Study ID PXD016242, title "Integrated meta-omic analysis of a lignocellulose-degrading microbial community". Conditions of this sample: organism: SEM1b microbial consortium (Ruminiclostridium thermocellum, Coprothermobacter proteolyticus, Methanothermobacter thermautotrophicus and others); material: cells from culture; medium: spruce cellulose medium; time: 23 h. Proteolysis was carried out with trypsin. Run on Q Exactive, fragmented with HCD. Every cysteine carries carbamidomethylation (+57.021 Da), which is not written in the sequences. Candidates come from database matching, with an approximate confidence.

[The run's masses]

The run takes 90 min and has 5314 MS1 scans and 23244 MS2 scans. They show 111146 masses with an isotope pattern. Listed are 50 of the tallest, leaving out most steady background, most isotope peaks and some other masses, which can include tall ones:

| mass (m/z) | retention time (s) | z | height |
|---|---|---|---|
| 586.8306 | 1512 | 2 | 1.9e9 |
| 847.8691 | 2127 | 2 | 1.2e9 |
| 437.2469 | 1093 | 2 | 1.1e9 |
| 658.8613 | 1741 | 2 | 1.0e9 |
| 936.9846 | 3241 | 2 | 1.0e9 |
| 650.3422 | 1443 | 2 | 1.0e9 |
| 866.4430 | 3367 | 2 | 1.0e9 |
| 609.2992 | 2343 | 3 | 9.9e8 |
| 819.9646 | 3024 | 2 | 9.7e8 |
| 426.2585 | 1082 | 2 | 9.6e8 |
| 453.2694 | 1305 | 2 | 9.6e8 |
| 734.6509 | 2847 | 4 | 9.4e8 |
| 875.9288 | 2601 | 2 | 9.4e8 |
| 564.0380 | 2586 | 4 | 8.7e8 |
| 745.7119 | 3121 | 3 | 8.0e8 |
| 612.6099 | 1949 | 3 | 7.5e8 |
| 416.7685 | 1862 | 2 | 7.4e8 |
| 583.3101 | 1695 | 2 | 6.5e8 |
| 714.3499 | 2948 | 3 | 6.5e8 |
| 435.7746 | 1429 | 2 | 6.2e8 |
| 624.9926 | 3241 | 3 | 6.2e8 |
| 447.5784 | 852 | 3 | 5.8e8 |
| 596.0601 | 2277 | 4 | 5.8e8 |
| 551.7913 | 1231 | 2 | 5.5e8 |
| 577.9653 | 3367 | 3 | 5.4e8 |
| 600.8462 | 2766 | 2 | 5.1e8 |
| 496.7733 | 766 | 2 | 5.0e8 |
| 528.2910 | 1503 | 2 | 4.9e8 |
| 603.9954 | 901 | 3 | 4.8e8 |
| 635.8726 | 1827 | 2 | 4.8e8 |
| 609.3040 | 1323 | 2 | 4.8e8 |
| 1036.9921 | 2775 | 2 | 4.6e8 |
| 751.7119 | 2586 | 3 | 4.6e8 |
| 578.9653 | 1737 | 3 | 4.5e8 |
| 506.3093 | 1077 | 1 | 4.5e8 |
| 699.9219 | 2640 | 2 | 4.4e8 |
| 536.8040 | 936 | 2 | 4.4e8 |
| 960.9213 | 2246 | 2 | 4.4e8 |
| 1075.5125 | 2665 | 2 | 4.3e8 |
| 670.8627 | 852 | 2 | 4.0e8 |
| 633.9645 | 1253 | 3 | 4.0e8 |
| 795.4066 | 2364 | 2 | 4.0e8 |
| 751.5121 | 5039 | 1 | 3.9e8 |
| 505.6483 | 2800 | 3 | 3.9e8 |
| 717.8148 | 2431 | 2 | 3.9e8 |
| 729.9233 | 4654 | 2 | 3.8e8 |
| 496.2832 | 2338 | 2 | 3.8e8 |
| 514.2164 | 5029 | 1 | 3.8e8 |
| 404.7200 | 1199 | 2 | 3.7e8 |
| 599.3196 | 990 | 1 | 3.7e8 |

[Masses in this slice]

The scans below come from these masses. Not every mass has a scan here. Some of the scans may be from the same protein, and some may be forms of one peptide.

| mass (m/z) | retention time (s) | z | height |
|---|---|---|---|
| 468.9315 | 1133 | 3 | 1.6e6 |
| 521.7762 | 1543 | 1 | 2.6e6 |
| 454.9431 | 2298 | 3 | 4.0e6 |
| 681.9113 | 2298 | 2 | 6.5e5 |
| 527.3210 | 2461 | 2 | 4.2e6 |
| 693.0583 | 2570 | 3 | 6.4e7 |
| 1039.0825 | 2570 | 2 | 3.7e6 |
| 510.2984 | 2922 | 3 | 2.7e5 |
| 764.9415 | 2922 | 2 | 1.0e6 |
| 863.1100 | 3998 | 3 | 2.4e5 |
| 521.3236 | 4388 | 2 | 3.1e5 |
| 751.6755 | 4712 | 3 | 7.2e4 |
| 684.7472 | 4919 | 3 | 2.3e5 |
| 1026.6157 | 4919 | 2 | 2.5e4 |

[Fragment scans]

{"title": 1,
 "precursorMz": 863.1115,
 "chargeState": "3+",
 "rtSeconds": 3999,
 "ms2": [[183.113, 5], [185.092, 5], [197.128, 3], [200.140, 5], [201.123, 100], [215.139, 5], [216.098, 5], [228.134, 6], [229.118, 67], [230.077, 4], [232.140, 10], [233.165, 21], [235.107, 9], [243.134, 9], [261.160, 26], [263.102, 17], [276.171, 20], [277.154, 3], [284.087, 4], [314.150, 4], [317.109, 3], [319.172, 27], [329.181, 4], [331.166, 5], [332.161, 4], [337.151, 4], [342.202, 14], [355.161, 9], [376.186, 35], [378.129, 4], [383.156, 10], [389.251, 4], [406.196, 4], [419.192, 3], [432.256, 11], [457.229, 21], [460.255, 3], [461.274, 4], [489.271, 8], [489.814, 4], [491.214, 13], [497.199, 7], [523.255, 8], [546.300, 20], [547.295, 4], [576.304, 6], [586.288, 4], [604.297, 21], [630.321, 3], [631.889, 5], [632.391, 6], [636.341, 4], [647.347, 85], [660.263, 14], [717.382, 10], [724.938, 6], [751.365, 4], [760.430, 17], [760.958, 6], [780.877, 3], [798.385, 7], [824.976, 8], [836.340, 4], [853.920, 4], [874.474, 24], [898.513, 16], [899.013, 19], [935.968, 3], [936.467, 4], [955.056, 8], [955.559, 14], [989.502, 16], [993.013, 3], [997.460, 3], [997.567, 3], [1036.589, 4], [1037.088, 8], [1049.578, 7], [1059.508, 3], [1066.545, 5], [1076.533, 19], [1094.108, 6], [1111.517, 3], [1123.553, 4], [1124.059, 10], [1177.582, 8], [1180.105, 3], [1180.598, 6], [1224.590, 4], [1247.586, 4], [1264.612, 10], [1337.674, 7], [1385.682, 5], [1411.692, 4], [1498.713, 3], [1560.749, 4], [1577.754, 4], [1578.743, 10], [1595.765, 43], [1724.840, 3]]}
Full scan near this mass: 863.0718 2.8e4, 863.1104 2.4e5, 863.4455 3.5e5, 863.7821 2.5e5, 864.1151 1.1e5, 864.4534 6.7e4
Likeliest peptide: DIIDFLFKPSFSTSDNITNISGR
Estimated confidence: 99%
What each peak is: 232.140 [y2]; 319.172 [y3]; 432.256 [y4]; 546.300 [y5]; 647.347 [y6]; 760.430 [y7]; 874.474 [y8]; 989.502 [y9]; 1076.533 [y10]; 1177.582 [y11]; 1264.612 [y12]; 1411.692 [y13]; 1498.713 [y14]; 1595.765 [y15]; 798.385 [y15²⁺]; 935.968 [y17²⁺]; 1123.553 [y20²⁺]; 1180.105 [y21²⁺]; 229.118 [b2]; 342.202 [b3]; 457.229 [b4]; 604.297 [b5]; 717.382 [b6]; 630.321 [y6-NH3]; 1059.508 [y10-NH3]; 1247.586 [y12-NH3]; 1577.754 [y15-H2O]; 1578.743 [y15-NH3]; 853.920 [y16-NH3²⁺]; 586.288 [b5-H2O]; 201.123 [a2]; 576.304 [a5]; 185.092 [int PS]; 197.128 [int IT-H2O]; 200.140 [int NI-CO]; 215.139 [int IT]; 216.098 [int TN]; 228.134 [int NI]; 230.077 [int DN]; 233.165 [int FL-CO]; 235.107 [int SF]; 261.160 [int FL]; 263.102 [int DF]; 276.171 [int FK]; 314.150 [int PSF-H2O]; 317.109 [int SDN]; 329.181 [int NIT]; 332.161 [int PSF]; 376.186 [int IDF]; 419.192 [int PSFS]; 460.255 [int FKPS]; 489.271 [int IIDF]; 523.255 [int DFLF]; 936.467 [y17²⁺ iso1]; 1180.598 [y21²⁺ iso1]

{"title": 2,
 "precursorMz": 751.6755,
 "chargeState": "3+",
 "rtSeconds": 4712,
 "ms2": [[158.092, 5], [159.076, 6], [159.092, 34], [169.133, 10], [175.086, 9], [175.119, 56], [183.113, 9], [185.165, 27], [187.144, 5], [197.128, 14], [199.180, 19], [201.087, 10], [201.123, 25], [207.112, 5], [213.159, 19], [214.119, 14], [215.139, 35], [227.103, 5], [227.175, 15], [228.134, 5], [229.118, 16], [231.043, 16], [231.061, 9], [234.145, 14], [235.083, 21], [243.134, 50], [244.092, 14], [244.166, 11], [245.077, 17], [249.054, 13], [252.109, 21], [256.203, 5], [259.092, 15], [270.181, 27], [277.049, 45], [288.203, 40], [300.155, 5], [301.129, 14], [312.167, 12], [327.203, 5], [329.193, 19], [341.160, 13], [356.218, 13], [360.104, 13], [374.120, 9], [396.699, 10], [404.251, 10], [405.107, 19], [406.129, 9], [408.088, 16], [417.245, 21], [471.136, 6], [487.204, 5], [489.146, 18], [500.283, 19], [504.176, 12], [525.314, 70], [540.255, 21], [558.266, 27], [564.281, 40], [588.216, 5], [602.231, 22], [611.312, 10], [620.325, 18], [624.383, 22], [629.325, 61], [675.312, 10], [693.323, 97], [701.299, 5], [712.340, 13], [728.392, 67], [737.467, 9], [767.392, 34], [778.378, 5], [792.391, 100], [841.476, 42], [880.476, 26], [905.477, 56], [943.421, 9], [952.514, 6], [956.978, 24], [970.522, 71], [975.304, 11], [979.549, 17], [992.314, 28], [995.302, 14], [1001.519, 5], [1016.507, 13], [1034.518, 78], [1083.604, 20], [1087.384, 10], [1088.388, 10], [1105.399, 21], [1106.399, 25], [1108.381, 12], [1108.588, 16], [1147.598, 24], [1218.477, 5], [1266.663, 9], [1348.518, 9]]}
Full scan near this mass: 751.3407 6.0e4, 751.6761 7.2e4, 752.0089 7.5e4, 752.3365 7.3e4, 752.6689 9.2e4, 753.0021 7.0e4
Likeliest peptide: unidentified

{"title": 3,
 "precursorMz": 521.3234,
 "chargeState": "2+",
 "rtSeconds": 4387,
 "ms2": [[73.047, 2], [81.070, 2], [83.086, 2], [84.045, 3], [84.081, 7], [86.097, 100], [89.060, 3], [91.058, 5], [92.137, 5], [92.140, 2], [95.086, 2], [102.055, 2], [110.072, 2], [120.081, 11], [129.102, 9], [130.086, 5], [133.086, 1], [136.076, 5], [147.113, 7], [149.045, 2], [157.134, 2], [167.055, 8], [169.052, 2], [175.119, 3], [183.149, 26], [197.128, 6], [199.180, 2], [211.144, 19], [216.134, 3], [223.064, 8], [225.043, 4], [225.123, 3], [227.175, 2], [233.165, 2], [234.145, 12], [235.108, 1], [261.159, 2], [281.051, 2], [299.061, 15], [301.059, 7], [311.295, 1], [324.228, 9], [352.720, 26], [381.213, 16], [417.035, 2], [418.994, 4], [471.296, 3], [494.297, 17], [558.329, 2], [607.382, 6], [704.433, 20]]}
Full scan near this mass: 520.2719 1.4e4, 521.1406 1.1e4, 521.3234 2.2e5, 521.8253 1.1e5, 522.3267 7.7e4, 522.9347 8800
Likeliest peptide: [Gln->pyro-Glu]-QLLPIIFSK
Estimated confidence: 99%
What each peak is: 147.113 [y1]; 234.145 [y2]; 381.213 [y3]; 494.297 [y4]; 607.382 [y5]; 704.433 [y6]; 352.720 [y6²⁺]; 225.123 [b2]; 129.102 [y1-H2O]; 130.086 [y1-NH3]; 216.134 [y2-H2O]; 84.045 [a1]; 197.128 [a2]; 183.149 [int LP-CO]; 199.180 [int LL-CO]; 211.144 [int LP]; 227.175 [int LL]; 233.165 [int IF-CO]; 235.108 [int FS]; 261.159 [int IF]; 324.228 [int LLP]; 471.296 [int PIIF]; 558.329 [int PIIFS]; 84.081 [imm. K-NH3]; 86.097 [imm. L/I]; 120.081 [imm. F]

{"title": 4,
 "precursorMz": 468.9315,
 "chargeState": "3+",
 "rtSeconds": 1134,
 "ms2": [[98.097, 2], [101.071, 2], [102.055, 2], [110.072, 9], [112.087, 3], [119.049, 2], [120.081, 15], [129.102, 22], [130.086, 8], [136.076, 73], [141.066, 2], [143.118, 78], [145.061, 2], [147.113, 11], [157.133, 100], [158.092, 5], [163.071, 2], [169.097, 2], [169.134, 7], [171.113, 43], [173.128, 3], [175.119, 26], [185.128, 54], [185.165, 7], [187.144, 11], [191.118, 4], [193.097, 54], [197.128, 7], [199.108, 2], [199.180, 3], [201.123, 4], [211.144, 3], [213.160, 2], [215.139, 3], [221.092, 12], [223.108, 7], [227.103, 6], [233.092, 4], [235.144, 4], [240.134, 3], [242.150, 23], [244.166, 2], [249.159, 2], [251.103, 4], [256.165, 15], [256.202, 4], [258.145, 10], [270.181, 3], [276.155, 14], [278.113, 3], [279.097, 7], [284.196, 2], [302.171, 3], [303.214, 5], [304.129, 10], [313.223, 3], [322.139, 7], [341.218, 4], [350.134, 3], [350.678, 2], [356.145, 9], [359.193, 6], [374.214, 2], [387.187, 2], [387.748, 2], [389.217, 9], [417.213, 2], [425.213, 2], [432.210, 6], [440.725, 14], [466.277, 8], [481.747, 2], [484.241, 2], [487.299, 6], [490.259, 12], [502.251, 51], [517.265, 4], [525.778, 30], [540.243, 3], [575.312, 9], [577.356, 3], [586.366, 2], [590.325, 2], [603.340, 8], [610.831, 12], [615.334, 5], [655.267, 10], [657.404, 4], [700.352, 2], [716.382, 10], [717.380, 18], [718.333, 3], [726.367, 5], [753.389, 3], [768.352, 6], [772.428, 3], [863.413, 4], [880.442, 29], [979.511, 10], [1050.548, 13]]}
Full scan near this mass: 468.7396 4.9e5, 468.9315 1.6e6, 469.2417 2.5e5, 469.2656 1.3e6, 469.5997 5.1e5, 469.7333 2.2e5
Likeliest peptide: ALAVAVYNHYKR
Estimated confidence: 99%
What each peak is: 175.119 [y1]; 303.214 [y2]; 466.277 [y3]; 603.340 [y4]; 302.171 [y4²⁺]; 717.380 [y5]; 359.193 [y5²⁺]; 880.442 [y6]; 440.725 [y6²⁺]; 979.511 [y7]; 490.259 [y7²⁺]; 1050.548 [y8]; 525.778 [y8²⁺]; 575.312 [y9²⁺]; 610.831 [y10²⁺]; 185.128 [b2]; 256.165 [b3]; 158.092 [y1-NH3]; 700.352 [y5-NH3]; 350.678 [y5-NH3²⁺]; 863.413 [y6-NH3]; 432.210 [y6-NH3²⁺]; 481.747 [y7-NH3²⁺]; 517.265 [y8-NH3²⁺]; 157.133 [a2]; 143.118 [int AV-CO]; 171.113 [int AV]; 242.150 [int AVA]; 270.181 [int VAV]; 278.113 [int YN]; 284.196 [int LAV]; 341.218 [int AVAV]; 110.072 [imm. H]; 112.087 [imm. R-NH3]; 136.076 [imm. Y]

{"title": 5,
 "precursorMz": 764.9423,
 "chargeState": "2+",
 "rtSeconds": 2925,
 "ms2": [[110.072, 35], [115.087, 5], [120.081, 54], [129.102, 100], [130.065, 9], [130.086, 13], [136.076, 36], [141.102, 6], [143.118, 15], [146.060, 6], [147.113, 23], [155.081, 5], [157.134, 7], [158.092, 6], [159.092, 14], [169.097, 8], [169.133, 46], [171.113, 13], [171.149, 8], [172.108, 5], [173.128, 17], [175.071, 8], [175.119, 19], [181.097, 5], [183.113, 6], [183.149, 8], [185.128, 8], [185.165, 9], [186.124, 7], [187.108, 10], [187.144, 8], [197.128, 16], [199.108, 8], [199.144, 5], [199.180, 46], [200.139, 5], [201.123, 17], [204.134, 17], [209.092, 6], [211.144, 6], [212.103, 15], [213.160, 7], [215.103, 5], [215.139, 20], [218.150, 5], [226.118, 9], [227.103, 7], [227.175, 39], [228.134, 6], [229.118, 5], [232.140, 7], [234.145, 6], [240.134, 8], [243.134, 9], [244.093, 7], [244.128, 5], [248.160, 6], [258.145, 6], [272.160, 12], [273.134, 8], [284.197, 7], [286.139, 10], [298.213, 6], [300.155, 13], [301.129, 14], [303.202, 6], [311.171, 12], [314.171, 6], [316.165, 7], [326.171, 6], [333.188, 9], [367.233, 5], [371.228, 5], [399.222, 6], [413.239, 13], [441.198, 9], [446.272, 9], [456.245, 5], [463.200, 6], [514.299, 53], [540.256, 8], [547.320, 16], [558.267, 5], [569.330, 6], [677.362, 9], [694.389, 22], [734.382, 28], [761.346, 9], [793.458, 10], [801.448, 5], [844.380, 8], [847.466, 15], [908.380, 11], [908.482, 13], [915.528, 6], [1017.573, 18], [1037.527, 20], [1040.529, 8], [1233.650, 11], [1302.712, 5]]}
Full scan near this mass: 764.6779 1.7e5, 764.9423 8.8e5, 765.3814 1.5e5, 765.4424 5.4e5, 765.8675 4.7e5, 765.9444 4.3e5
Likeliest peptide: LLADVGLIGYPNVGK
Estimated confidence: 99%
What each peak is: 147.113 [y1]; 204.134 [y2]; 303.202 [y3]; 514.299 [y5]; 677.362 [y6]; 734.382 [y7]; 847.466 [y8]; 1017.573 [y10]; 1302.712 [y13]; 227.175 [b2]; 298.213 [b3]; 413.239 [b4]; 569.330 [b6]; 129.102 [y1-H2O]; 130.086 [y1-NH3]; 186.124 [y2-H2O]; 187.108 [y2-NH3]; 199.180 [a2]; 284.197 [int GLI]; 286.139 [int ADV]; 300.155 [int LAD]; 311.171 [int PNV]; 399.222 [int LADV]; 136.076 [imm. Y]

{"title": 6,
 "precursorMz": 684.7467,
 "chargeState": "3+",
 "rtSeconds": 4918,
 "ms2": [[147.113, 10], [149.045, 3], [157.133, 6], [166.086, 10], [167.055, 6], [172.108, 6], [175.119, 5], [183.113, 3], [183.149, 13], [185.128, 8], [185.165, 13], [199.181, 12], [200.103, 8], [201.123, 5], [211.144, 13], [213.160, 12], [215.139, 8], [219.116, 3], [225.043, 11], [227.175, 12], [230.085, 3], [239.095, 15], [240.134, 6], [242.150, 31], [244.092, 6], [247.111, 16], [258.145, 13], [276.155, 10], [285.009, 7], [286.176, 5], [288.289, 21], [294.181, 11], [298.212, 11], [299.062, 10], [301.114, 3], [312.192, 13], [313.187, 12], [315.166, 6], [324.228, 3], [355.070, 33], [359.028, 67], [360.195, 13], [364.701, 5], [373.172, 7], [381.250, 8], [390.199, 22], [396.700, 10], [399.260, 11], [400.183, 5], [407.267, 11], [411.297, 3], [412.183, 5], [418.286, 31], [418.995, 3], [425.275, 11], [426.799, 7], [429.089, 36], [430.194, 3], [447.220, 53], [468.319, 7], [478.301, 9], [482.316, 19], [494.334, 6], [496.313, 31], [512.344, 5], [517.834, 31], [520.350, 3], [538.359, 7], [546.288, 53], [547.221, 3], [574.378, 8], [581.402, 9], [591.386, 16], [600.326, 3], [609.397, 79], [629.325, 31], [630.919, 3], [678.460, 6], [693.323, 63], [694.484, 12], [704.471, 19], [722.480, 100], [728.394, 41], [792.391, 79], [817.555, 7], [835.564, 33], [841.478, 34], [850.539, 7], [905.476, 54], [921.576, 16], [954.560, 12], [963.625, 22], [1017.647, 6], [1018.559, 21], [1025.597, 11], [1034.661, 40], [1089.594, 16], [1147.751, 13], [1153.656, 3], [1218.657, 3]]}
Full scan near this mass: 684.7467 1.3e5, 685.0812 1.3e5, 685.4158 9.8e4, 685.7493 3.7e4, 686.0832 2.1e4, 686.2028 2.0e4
Likeliest peptide: LPLTLAIIQALLVM[Oxidation]VGNEK
Estimated confidence: 99%
What each peak is: 147.113 [y1]; 276.155 [y2]; 390.199 [y3]; 447.220 [y4]; 546.288 [y5]; 693.323 [y6]; 792.391 [y7]; 396.700 [y7²⁺]; 905.476 [y8]; 1018.559 [y9]; 1089.594 [y10]; 211.144 [b2]; 324.228 [b3]; 425.275 [b4]; 538.359 [b5]; 609.397 [b6]; 722.480 [b7]; 835.564 [b8]; 963.625 [b9]; 1034.661 [b10]; 1147.751 [b11]; 258.145 [y2-H2O]; 373.172 [y3-NH3]; 430.194 [y4-NH3]; 629.325 [y6-CH4SO]; 728.394 [y7-CH4SO]; 364.701 [y7-CH4SO²⁺]; 841.478 [y8-CH4SO]; 954.560 [y9-CH4SO]; 1025.597 [y10-CH4SO]; 1153.656 [y11-CH4SO]; 600.326 [y11-H2O²⁺]; 407.267 [b4-H2O]; 520.350 [b5-H2O]; 591.386 [b6-H2O]; 704.471 [b7-H2O]; 817.555 [b8-H2O]; 183.149 [a2]; 581.402 [a6]; 694.484 [a7]; 157.133 [int LA-CO]; 172.108 [int QA-CO]; 185.128 [int LA]; 185.165 [int LV-CO]; 199.181 [int II-CO]; 200.103 [int QA]; 213.160 [int LV]; 215.139 [int LT]; 219.116 [int VM[Oxidation]-CO]; 227.175 [int II]; 242.150 [int IQ]; 244.092 [int NE]; 247.111 [int VM[Oxidation]]; 286.176 [int TLA]; 294.181 [int PLT-H2O]; 298.212 [int LAI]; 301.114 [int GNE]; 312.192 [int PLT]; 313.187 [int IQA]; 360.195 [int LVM[Oxidation]]; 399.260 [int LTLA]; 400.183 [int VGNE]; 411.297 [int LAII]; 496.313 [int PLTLA]

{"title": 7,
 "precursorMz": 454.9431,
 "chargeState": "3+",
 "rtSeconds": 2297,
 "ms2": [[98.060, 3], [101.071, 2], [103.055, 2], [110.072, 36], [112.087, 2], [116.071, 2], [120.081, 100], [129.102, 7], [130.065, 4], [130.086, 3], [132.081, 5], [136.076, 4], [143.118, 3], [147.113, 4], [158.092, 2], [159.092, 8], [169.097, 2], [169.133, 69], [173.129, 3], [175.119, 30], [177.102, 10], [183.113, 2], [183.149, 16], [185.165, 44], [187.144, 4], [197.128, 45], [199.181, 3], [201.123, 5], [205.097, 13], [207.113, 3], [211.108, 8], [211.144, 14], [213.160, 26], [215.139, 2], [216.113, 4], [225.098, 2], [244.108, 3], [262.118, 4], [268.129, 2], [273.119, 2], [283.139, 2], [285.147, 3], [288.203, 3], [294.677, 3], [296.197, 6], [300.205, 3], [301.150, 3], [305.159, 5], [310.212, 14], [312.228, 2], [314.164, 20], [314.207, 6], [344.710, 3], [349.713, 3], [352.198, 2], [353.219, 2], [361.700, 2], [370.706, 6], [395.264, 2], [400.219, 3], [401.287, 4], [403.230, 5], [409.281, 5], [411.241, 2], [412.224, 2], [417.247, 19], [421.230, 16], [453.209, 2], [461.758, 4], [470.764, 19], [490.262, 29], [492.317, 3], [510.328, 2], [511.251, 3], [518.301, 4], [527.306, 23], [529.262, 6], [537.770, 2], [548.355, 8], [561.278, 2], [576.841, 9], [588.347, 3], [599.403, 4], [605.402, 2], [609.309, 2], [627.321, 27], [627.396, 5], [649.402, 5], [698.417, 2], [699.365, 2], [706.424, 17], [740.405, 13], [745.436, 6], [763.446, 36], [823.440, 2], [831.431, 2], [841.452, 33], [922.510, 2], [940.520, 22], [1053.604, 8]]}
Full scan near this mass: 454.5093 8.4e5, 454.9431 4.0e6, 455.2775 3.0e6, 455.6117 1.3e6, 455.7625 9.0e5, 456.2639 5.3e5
Likeliest peptide: LPVIVTLHSLDR
Estimated confidence: 99%
What each peak is: 175.119 [y1]; 403.230 [y3]; 490.262 [y4]; 627.321 [y5]; 314.164 [y5²⁺]; 740.405 [y6]; 370.706 [y6²⁺]; 841.452 [y7]; 421.230 [y7²⁺]; 940.520 [y8]; 470.764 [y8²⁺]; 1053.604 [y9]; 527.306 [y9²⁺]; 576.841 [y10²⁺]; 417.247 [y11³⁺]; 211.144 [b2]; 310.212 [b3]; 158.092 [y1-NH3]; 273.119 [y2-NH3]; 609.309 [y5-H2O]; 305.159 [y5-H2O²⁺]; 361.700 [y6-H2O²⁺]; 823.440 [y7-H2O]; 412.224 [y7-H2O²⁺]; 922.510 [y8-H2O]; 461.758 [y8-H2O²⁺]; 518.301 [y9-H2O²⁺]; 605.402 [b6-H2O]; 183.149 [a2]; 296.197 [int IVT-H2O]; 312.228 [int VIV]; 314.207 [int IVT]; 352.198 [int TLH]; 409.281 [int PVIV]; 453.209 [int HSLD]; 510.328 [int PVIVT]; 110.072 [imm. H]; 112.087 [imm. R-NH3]
Apparently also in the isolation window: FGGTFLLR (2+), giving 205.097 [b2]; 262.118 [b3]; 288.203 [y2]; 401.287 [y3]; 548.355 [y4]; 649.402 [y5]; 706.424 [y6]; 763.446 [y7]

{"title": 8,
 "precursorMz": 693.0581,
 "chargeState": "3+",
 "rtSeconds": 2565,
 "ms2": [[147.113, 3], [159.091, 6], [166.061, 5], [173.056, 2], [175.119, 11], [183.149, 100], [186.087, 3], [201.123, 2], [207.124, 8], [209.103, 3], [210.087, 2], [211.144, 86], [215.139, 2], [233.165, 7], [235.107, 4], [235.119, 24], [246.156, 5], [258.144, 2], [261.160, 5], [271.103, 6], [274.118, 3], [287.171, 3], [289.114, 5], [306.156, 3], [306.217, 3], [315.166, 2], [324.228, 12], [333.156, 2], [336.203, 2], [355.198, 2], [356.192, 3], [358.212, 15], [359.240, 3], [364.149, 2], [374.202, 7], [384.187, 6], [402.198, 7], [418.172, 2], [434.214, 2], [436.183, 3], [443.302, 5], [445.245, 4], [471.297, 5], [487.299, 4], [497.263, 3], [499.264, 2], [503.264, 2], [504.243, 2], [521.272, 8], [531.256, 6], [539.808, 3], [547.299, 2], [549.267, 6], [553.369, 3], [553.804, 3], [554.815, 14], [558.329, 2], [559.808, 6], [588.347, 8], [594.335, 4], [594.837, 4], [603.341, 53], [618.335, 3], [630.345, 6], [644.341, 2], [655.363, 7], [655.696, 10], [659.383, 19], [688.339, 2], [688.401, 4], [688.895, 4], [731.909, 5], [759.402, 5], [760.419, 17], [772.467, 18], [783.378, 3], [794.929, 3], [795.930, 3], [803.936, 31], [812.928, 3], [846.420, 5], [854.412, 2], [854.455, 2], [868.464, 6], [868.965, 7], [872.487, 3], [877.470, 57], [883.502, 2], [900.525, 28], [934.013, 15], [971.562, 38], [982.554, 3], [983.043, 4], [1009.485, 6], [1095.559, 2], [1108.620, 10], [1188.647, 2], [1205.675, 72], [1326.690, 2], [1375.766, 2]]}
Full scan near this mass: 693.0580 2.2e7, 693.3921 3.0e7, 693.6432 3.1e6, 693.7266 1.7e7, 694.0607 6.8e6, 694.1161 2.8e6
Likeliest peptide: LPIFSGSGLPHAQLTAQIAR
Estimated confidence: 75%
What each peak is: 175.119 [y1]; 246.156 [y2]; 359.240 [y3]; 487.299 [y4]; 659.383 [y6]; 772.467 [y7]; 900.525 [y8]; 971.562 [y9]; 1108.620 [y10]; 554.815 [y10²⁺]; 1205.675 [y11]; 603.341 [y11²⁺]; 731.909 [y14²⁺]; 803.936 [y16²⁺]; 877.470 [y17²⁺]; 934.013 [y18²⁺]; 655.363 [y19³⁺]; 211.144 [b2]; 324.228 [b3]; 471.297 [b4]; 558.329 [b5]; 759.402 [b8]; 872.487 [b9]; 553.804 [b11²⁺]; 760.419 [b15²⁺]; 795.930 [b16²⁺]; 883.502 [y8-NH3]; 1188.647 [y11-NH3]; 594.335 [y11-H2O²⁺]; 794.929 [y16-H2O²⁺]; 868.464 [y17-H2O²⁺]; 868.965 [y17-NH3²⁺]; 306.217 [b3-H2O]; 644.341 [b13-H2O²⁺]; 183.149 [a2]; 443.302 [a4]; 207.124 [int PH-CO]; 209.103 [int HA]; 215.139 [int LT]; 233.165 [int IF-CO]; 235.107 [int FS]; 235.119 [int PH]; 258.144 [int SGL]; 261.160 [int IF]; 289.114 [int SGSG]; 306.156 [int PHA]; 315.166 [int GSGL]; 355.198 [int SGLP]; 358.212 [int PIF]; 434.214 [int PHAQ]; 445.245 [int PIFS]; 547.299 [int PHAQL]; 594.837 [y11-H2O²⁺ iso1]; 655.696 [y19³⁺ iso1]

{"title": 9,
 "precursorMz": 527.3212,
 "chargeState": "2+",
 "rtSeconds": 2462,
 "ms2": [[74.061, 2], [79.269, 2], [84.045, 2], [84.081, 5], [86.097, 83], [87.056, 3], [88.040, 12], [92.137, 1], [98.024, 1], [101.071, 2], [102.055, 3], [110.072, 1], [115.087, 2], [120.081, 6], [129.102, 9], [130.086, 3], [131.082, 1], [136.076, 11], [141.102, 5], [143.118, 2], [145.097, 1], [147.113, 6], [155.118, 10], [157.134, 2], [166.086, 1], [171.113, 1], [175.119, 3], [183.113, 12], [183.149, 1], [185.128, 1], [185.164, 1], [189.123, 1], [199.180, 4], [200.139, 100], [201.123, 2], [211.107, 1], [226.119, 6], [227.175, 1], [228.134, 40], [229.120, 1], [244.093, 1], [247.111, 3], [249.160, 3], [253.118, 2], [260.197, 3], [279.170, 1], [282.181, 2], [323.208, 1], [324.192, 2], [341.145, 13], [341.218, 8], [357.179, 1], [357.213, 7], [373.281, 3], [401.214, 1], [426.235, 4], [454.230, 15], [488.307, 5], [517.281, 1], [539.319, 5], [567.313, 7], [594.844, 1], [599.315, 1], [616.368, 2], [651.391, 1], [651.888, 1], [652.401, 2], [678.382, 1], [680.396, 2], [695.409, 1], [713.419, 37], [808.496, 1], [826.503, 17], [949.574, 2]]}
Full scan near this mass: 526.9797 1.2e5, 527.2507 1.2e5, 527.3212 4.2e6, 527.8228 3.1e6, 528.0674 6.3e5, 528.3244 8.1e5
Likeliest peptide: NILPQDLLK
Estimated confidence: 99%
What each peak is: 147.113 [y1]; 260.197 [y2]; 373.281 [y3]; 488.307 [y4]; 616.368 [y5]; 713.419 [y6]; 357.213 [y6²⁺]; 826.503 [y7]; 228.134 [b2]; 341.218 [b3]; 129.102 [y1-H2O]; 130.086 [y1-NH3]; 695.409 [y6-H2O]; 808.496 [y7-H2O]; 211.107 [b2-NH3]; 323.208 [b3-H2O]; 324.192 [b3-NH3]; 87.056 [a1]; 200.139 [a2]; 199.180 [int IL-CO]; 201.123 [int DL-CO]; 226.119 [int PQ]; 227.175 [int IL]; 229.120 [int DL]; 244.093 [int QD]; 341.145 [int PQD]; 357.179 [int QDL]; 454.230 [int LPQD]; 567.313 [int PQDLL]; 84.045 [imm. Q-NH3]; 84.081 [imm. K-NH3]; 86.097 [imm. L/I]; 88.040 [imm. D]; 101.071 [imm. Q]

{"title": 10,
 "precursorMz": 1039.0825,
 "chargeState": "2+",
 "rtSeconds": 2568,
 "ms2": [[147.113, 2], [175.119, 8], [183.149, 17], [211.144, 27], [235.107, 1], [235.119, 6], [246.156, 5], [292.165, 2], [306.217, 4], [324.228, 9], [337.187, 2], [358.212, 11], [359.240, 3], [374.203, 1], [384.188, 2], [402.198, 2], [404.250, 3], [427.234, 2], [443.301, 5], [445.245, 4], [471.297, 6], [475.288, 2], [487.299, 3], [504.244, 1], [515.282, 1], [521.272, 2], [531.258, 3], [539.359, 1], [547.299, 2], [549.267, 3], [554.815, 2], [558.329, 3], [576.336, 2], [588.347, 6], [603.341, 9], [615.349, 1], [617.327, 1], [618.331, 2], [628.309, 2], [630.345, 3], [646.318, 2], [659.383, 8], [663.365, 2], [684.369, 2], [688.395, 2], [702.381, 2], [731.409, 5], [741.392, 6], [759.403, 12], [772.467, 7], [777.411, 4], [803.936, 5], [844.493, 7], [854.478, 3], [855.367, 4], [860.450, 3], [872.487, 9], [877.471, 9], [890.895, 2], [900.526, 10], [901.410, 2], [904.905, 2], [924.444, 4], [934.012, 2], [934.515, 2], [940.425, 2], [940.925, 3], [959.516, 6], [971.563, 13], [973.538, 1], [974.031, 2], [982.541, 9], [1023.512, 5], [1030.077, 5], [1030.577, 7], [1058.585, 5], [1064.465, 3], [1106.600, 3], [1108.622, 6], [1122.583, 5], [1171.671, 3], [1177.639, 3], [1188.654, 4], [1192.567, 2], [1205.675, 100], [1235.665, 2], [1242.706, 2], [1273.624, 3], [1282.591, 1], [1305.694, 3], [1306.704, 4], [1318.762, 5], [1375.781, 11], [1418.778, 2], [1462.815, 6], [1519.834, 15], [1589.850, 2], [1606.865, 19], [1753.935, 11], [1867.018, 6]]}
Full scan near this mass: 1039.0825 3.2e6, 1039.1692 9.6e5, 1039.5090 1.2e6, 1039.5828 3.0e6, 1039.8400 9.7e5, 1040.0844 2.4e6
Likeliest peptide: LPIFSGSGLPHAQLTAQIAR
Estimated confidence: 75%
What each peak is: 175.119 [y1]; 246.156 [y2]; 359.240 [y3]; 487.299 [y4]; 659.383 [y6]; 772.467 [y7]; 900.526 [y8]; 971.563 [y9]; 1108.622 [y10]; 554.815 [y10²⁺]; 1205.675 [y11]; 603.341 [y11²⁺]; 1318.762 [y12]; 1375.781 [y13]; 688.395 [y13²⁺]; 1462.815 [y14]; 1606.865 [y16]; 803.936 [y16²⁺]; 1753.935 [y17]; 877.471 [y17²⁺]; 1867.018 [y18]; 934.012 [y18²⁺]; 982.541 [y19²⁺]; 211.144 [b2]; 324.228 [b3]; 471.297 [b4]; 558.329 [b5]; 615.349 [b6]; 702.381 [b7]; 759.403 [b8]; 872.487 [b9]; 1106.600 [b11]; 1177.639 [b12]; 1305.694 [b13]; 1418.778 [b14]; 1519.834 [b15]; 1188.654 [y11-NH3]; 1589.850 [y16-NH3]; 973.538 [y19-H2O²⁺]; 974.031 [y19-NH3²⁺]; 306.217 [b3-H2O]; 684.369 [b7-H2O]; 741.392 [b8-H2O]; 854.478 [b9-H2O]; 183.149 [a2]; 443.301 [a4]; 731.409 [a8]; 844.493 [a9]; 1030.077 [precursor-H2O²⁺]; 1030.577 [precursor-NH3²⁺]; 235.107 [int FS]; 235.119 [int PH]; 358.212 [int PIF]; 445.245 [int PIFS]; 547.299 [int PHAQL]; 934.515 [y18²⁺ iso1]; 1306.704 [b13 iso1]

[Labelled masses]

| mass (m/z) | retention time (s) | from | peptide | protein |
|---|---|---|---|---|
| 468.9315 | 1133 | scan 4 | ALAVAVYNHYKR | clpX |
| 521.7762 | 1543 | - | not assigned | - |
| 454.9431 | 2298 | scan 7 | LPVIVTLHSLDR | clpX |
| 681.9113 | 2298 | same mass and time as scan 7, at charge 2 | LPVIVTLHSLDR | clpX |
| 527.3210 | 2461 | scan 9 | NILPQDLLK | clpX |
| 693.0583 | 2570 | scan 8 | LPIFSGSGLPHAQLTAQIAR (uncertain) | - |
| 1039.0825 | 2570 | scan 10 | LPIFSGSGLPHAQLTAQIAR (uncertain) | - |
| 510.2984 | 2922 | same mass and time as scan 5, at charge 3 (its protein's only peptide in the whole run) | LLADVGLIGYPNVGK | obg (rests on one peptide) |
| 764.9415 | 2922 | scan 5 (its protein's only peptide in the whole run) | LLADVGLIGYPNVGK | obg (rests on one peptide) |
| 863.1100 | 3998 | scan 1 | DIIDFLFKPSFSTSDNITNISGR | Chemotaxis protein CheA (A3DCP9) |
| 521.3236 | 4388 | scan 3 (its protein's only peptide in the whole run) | [Gln->pyro-Glu]-QLLPIIFSK | Nitrite and sulphite reductase 4Fe-4S region (A3DIG4) (rests on one peptide) |
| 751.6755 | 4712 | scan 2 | not assigned | - |
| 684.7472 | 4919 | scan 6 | LPLTLAIIQALLVM[Oxidation]VGNEK | Chemotaxis protein CheA (A3DCP9) |
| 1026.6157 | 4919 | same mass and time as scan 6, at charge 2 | LPLTLAIIQALLVM[Oxidation]VGNEK | Chemotaxis protein CheA (A3DCP9) |

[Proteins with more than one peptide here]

- Scans 1 and 6: 2 peptides of Chemotaxis protein CheA (Cthe_0490, A3DCP9, Acetivibrio thermocellus). These scans cover residues 500-522 and 556-574 of its 692 residues.
- Scans 4, 7 and 9: 3 peptides of ATP-dependent Clp protease ATP-binding subunit ClpX (clpX, A3DJ11, Acetivibrio thermocellus). These scans cover residues 84-95, 284-292 and 303-314 of its 431 residues.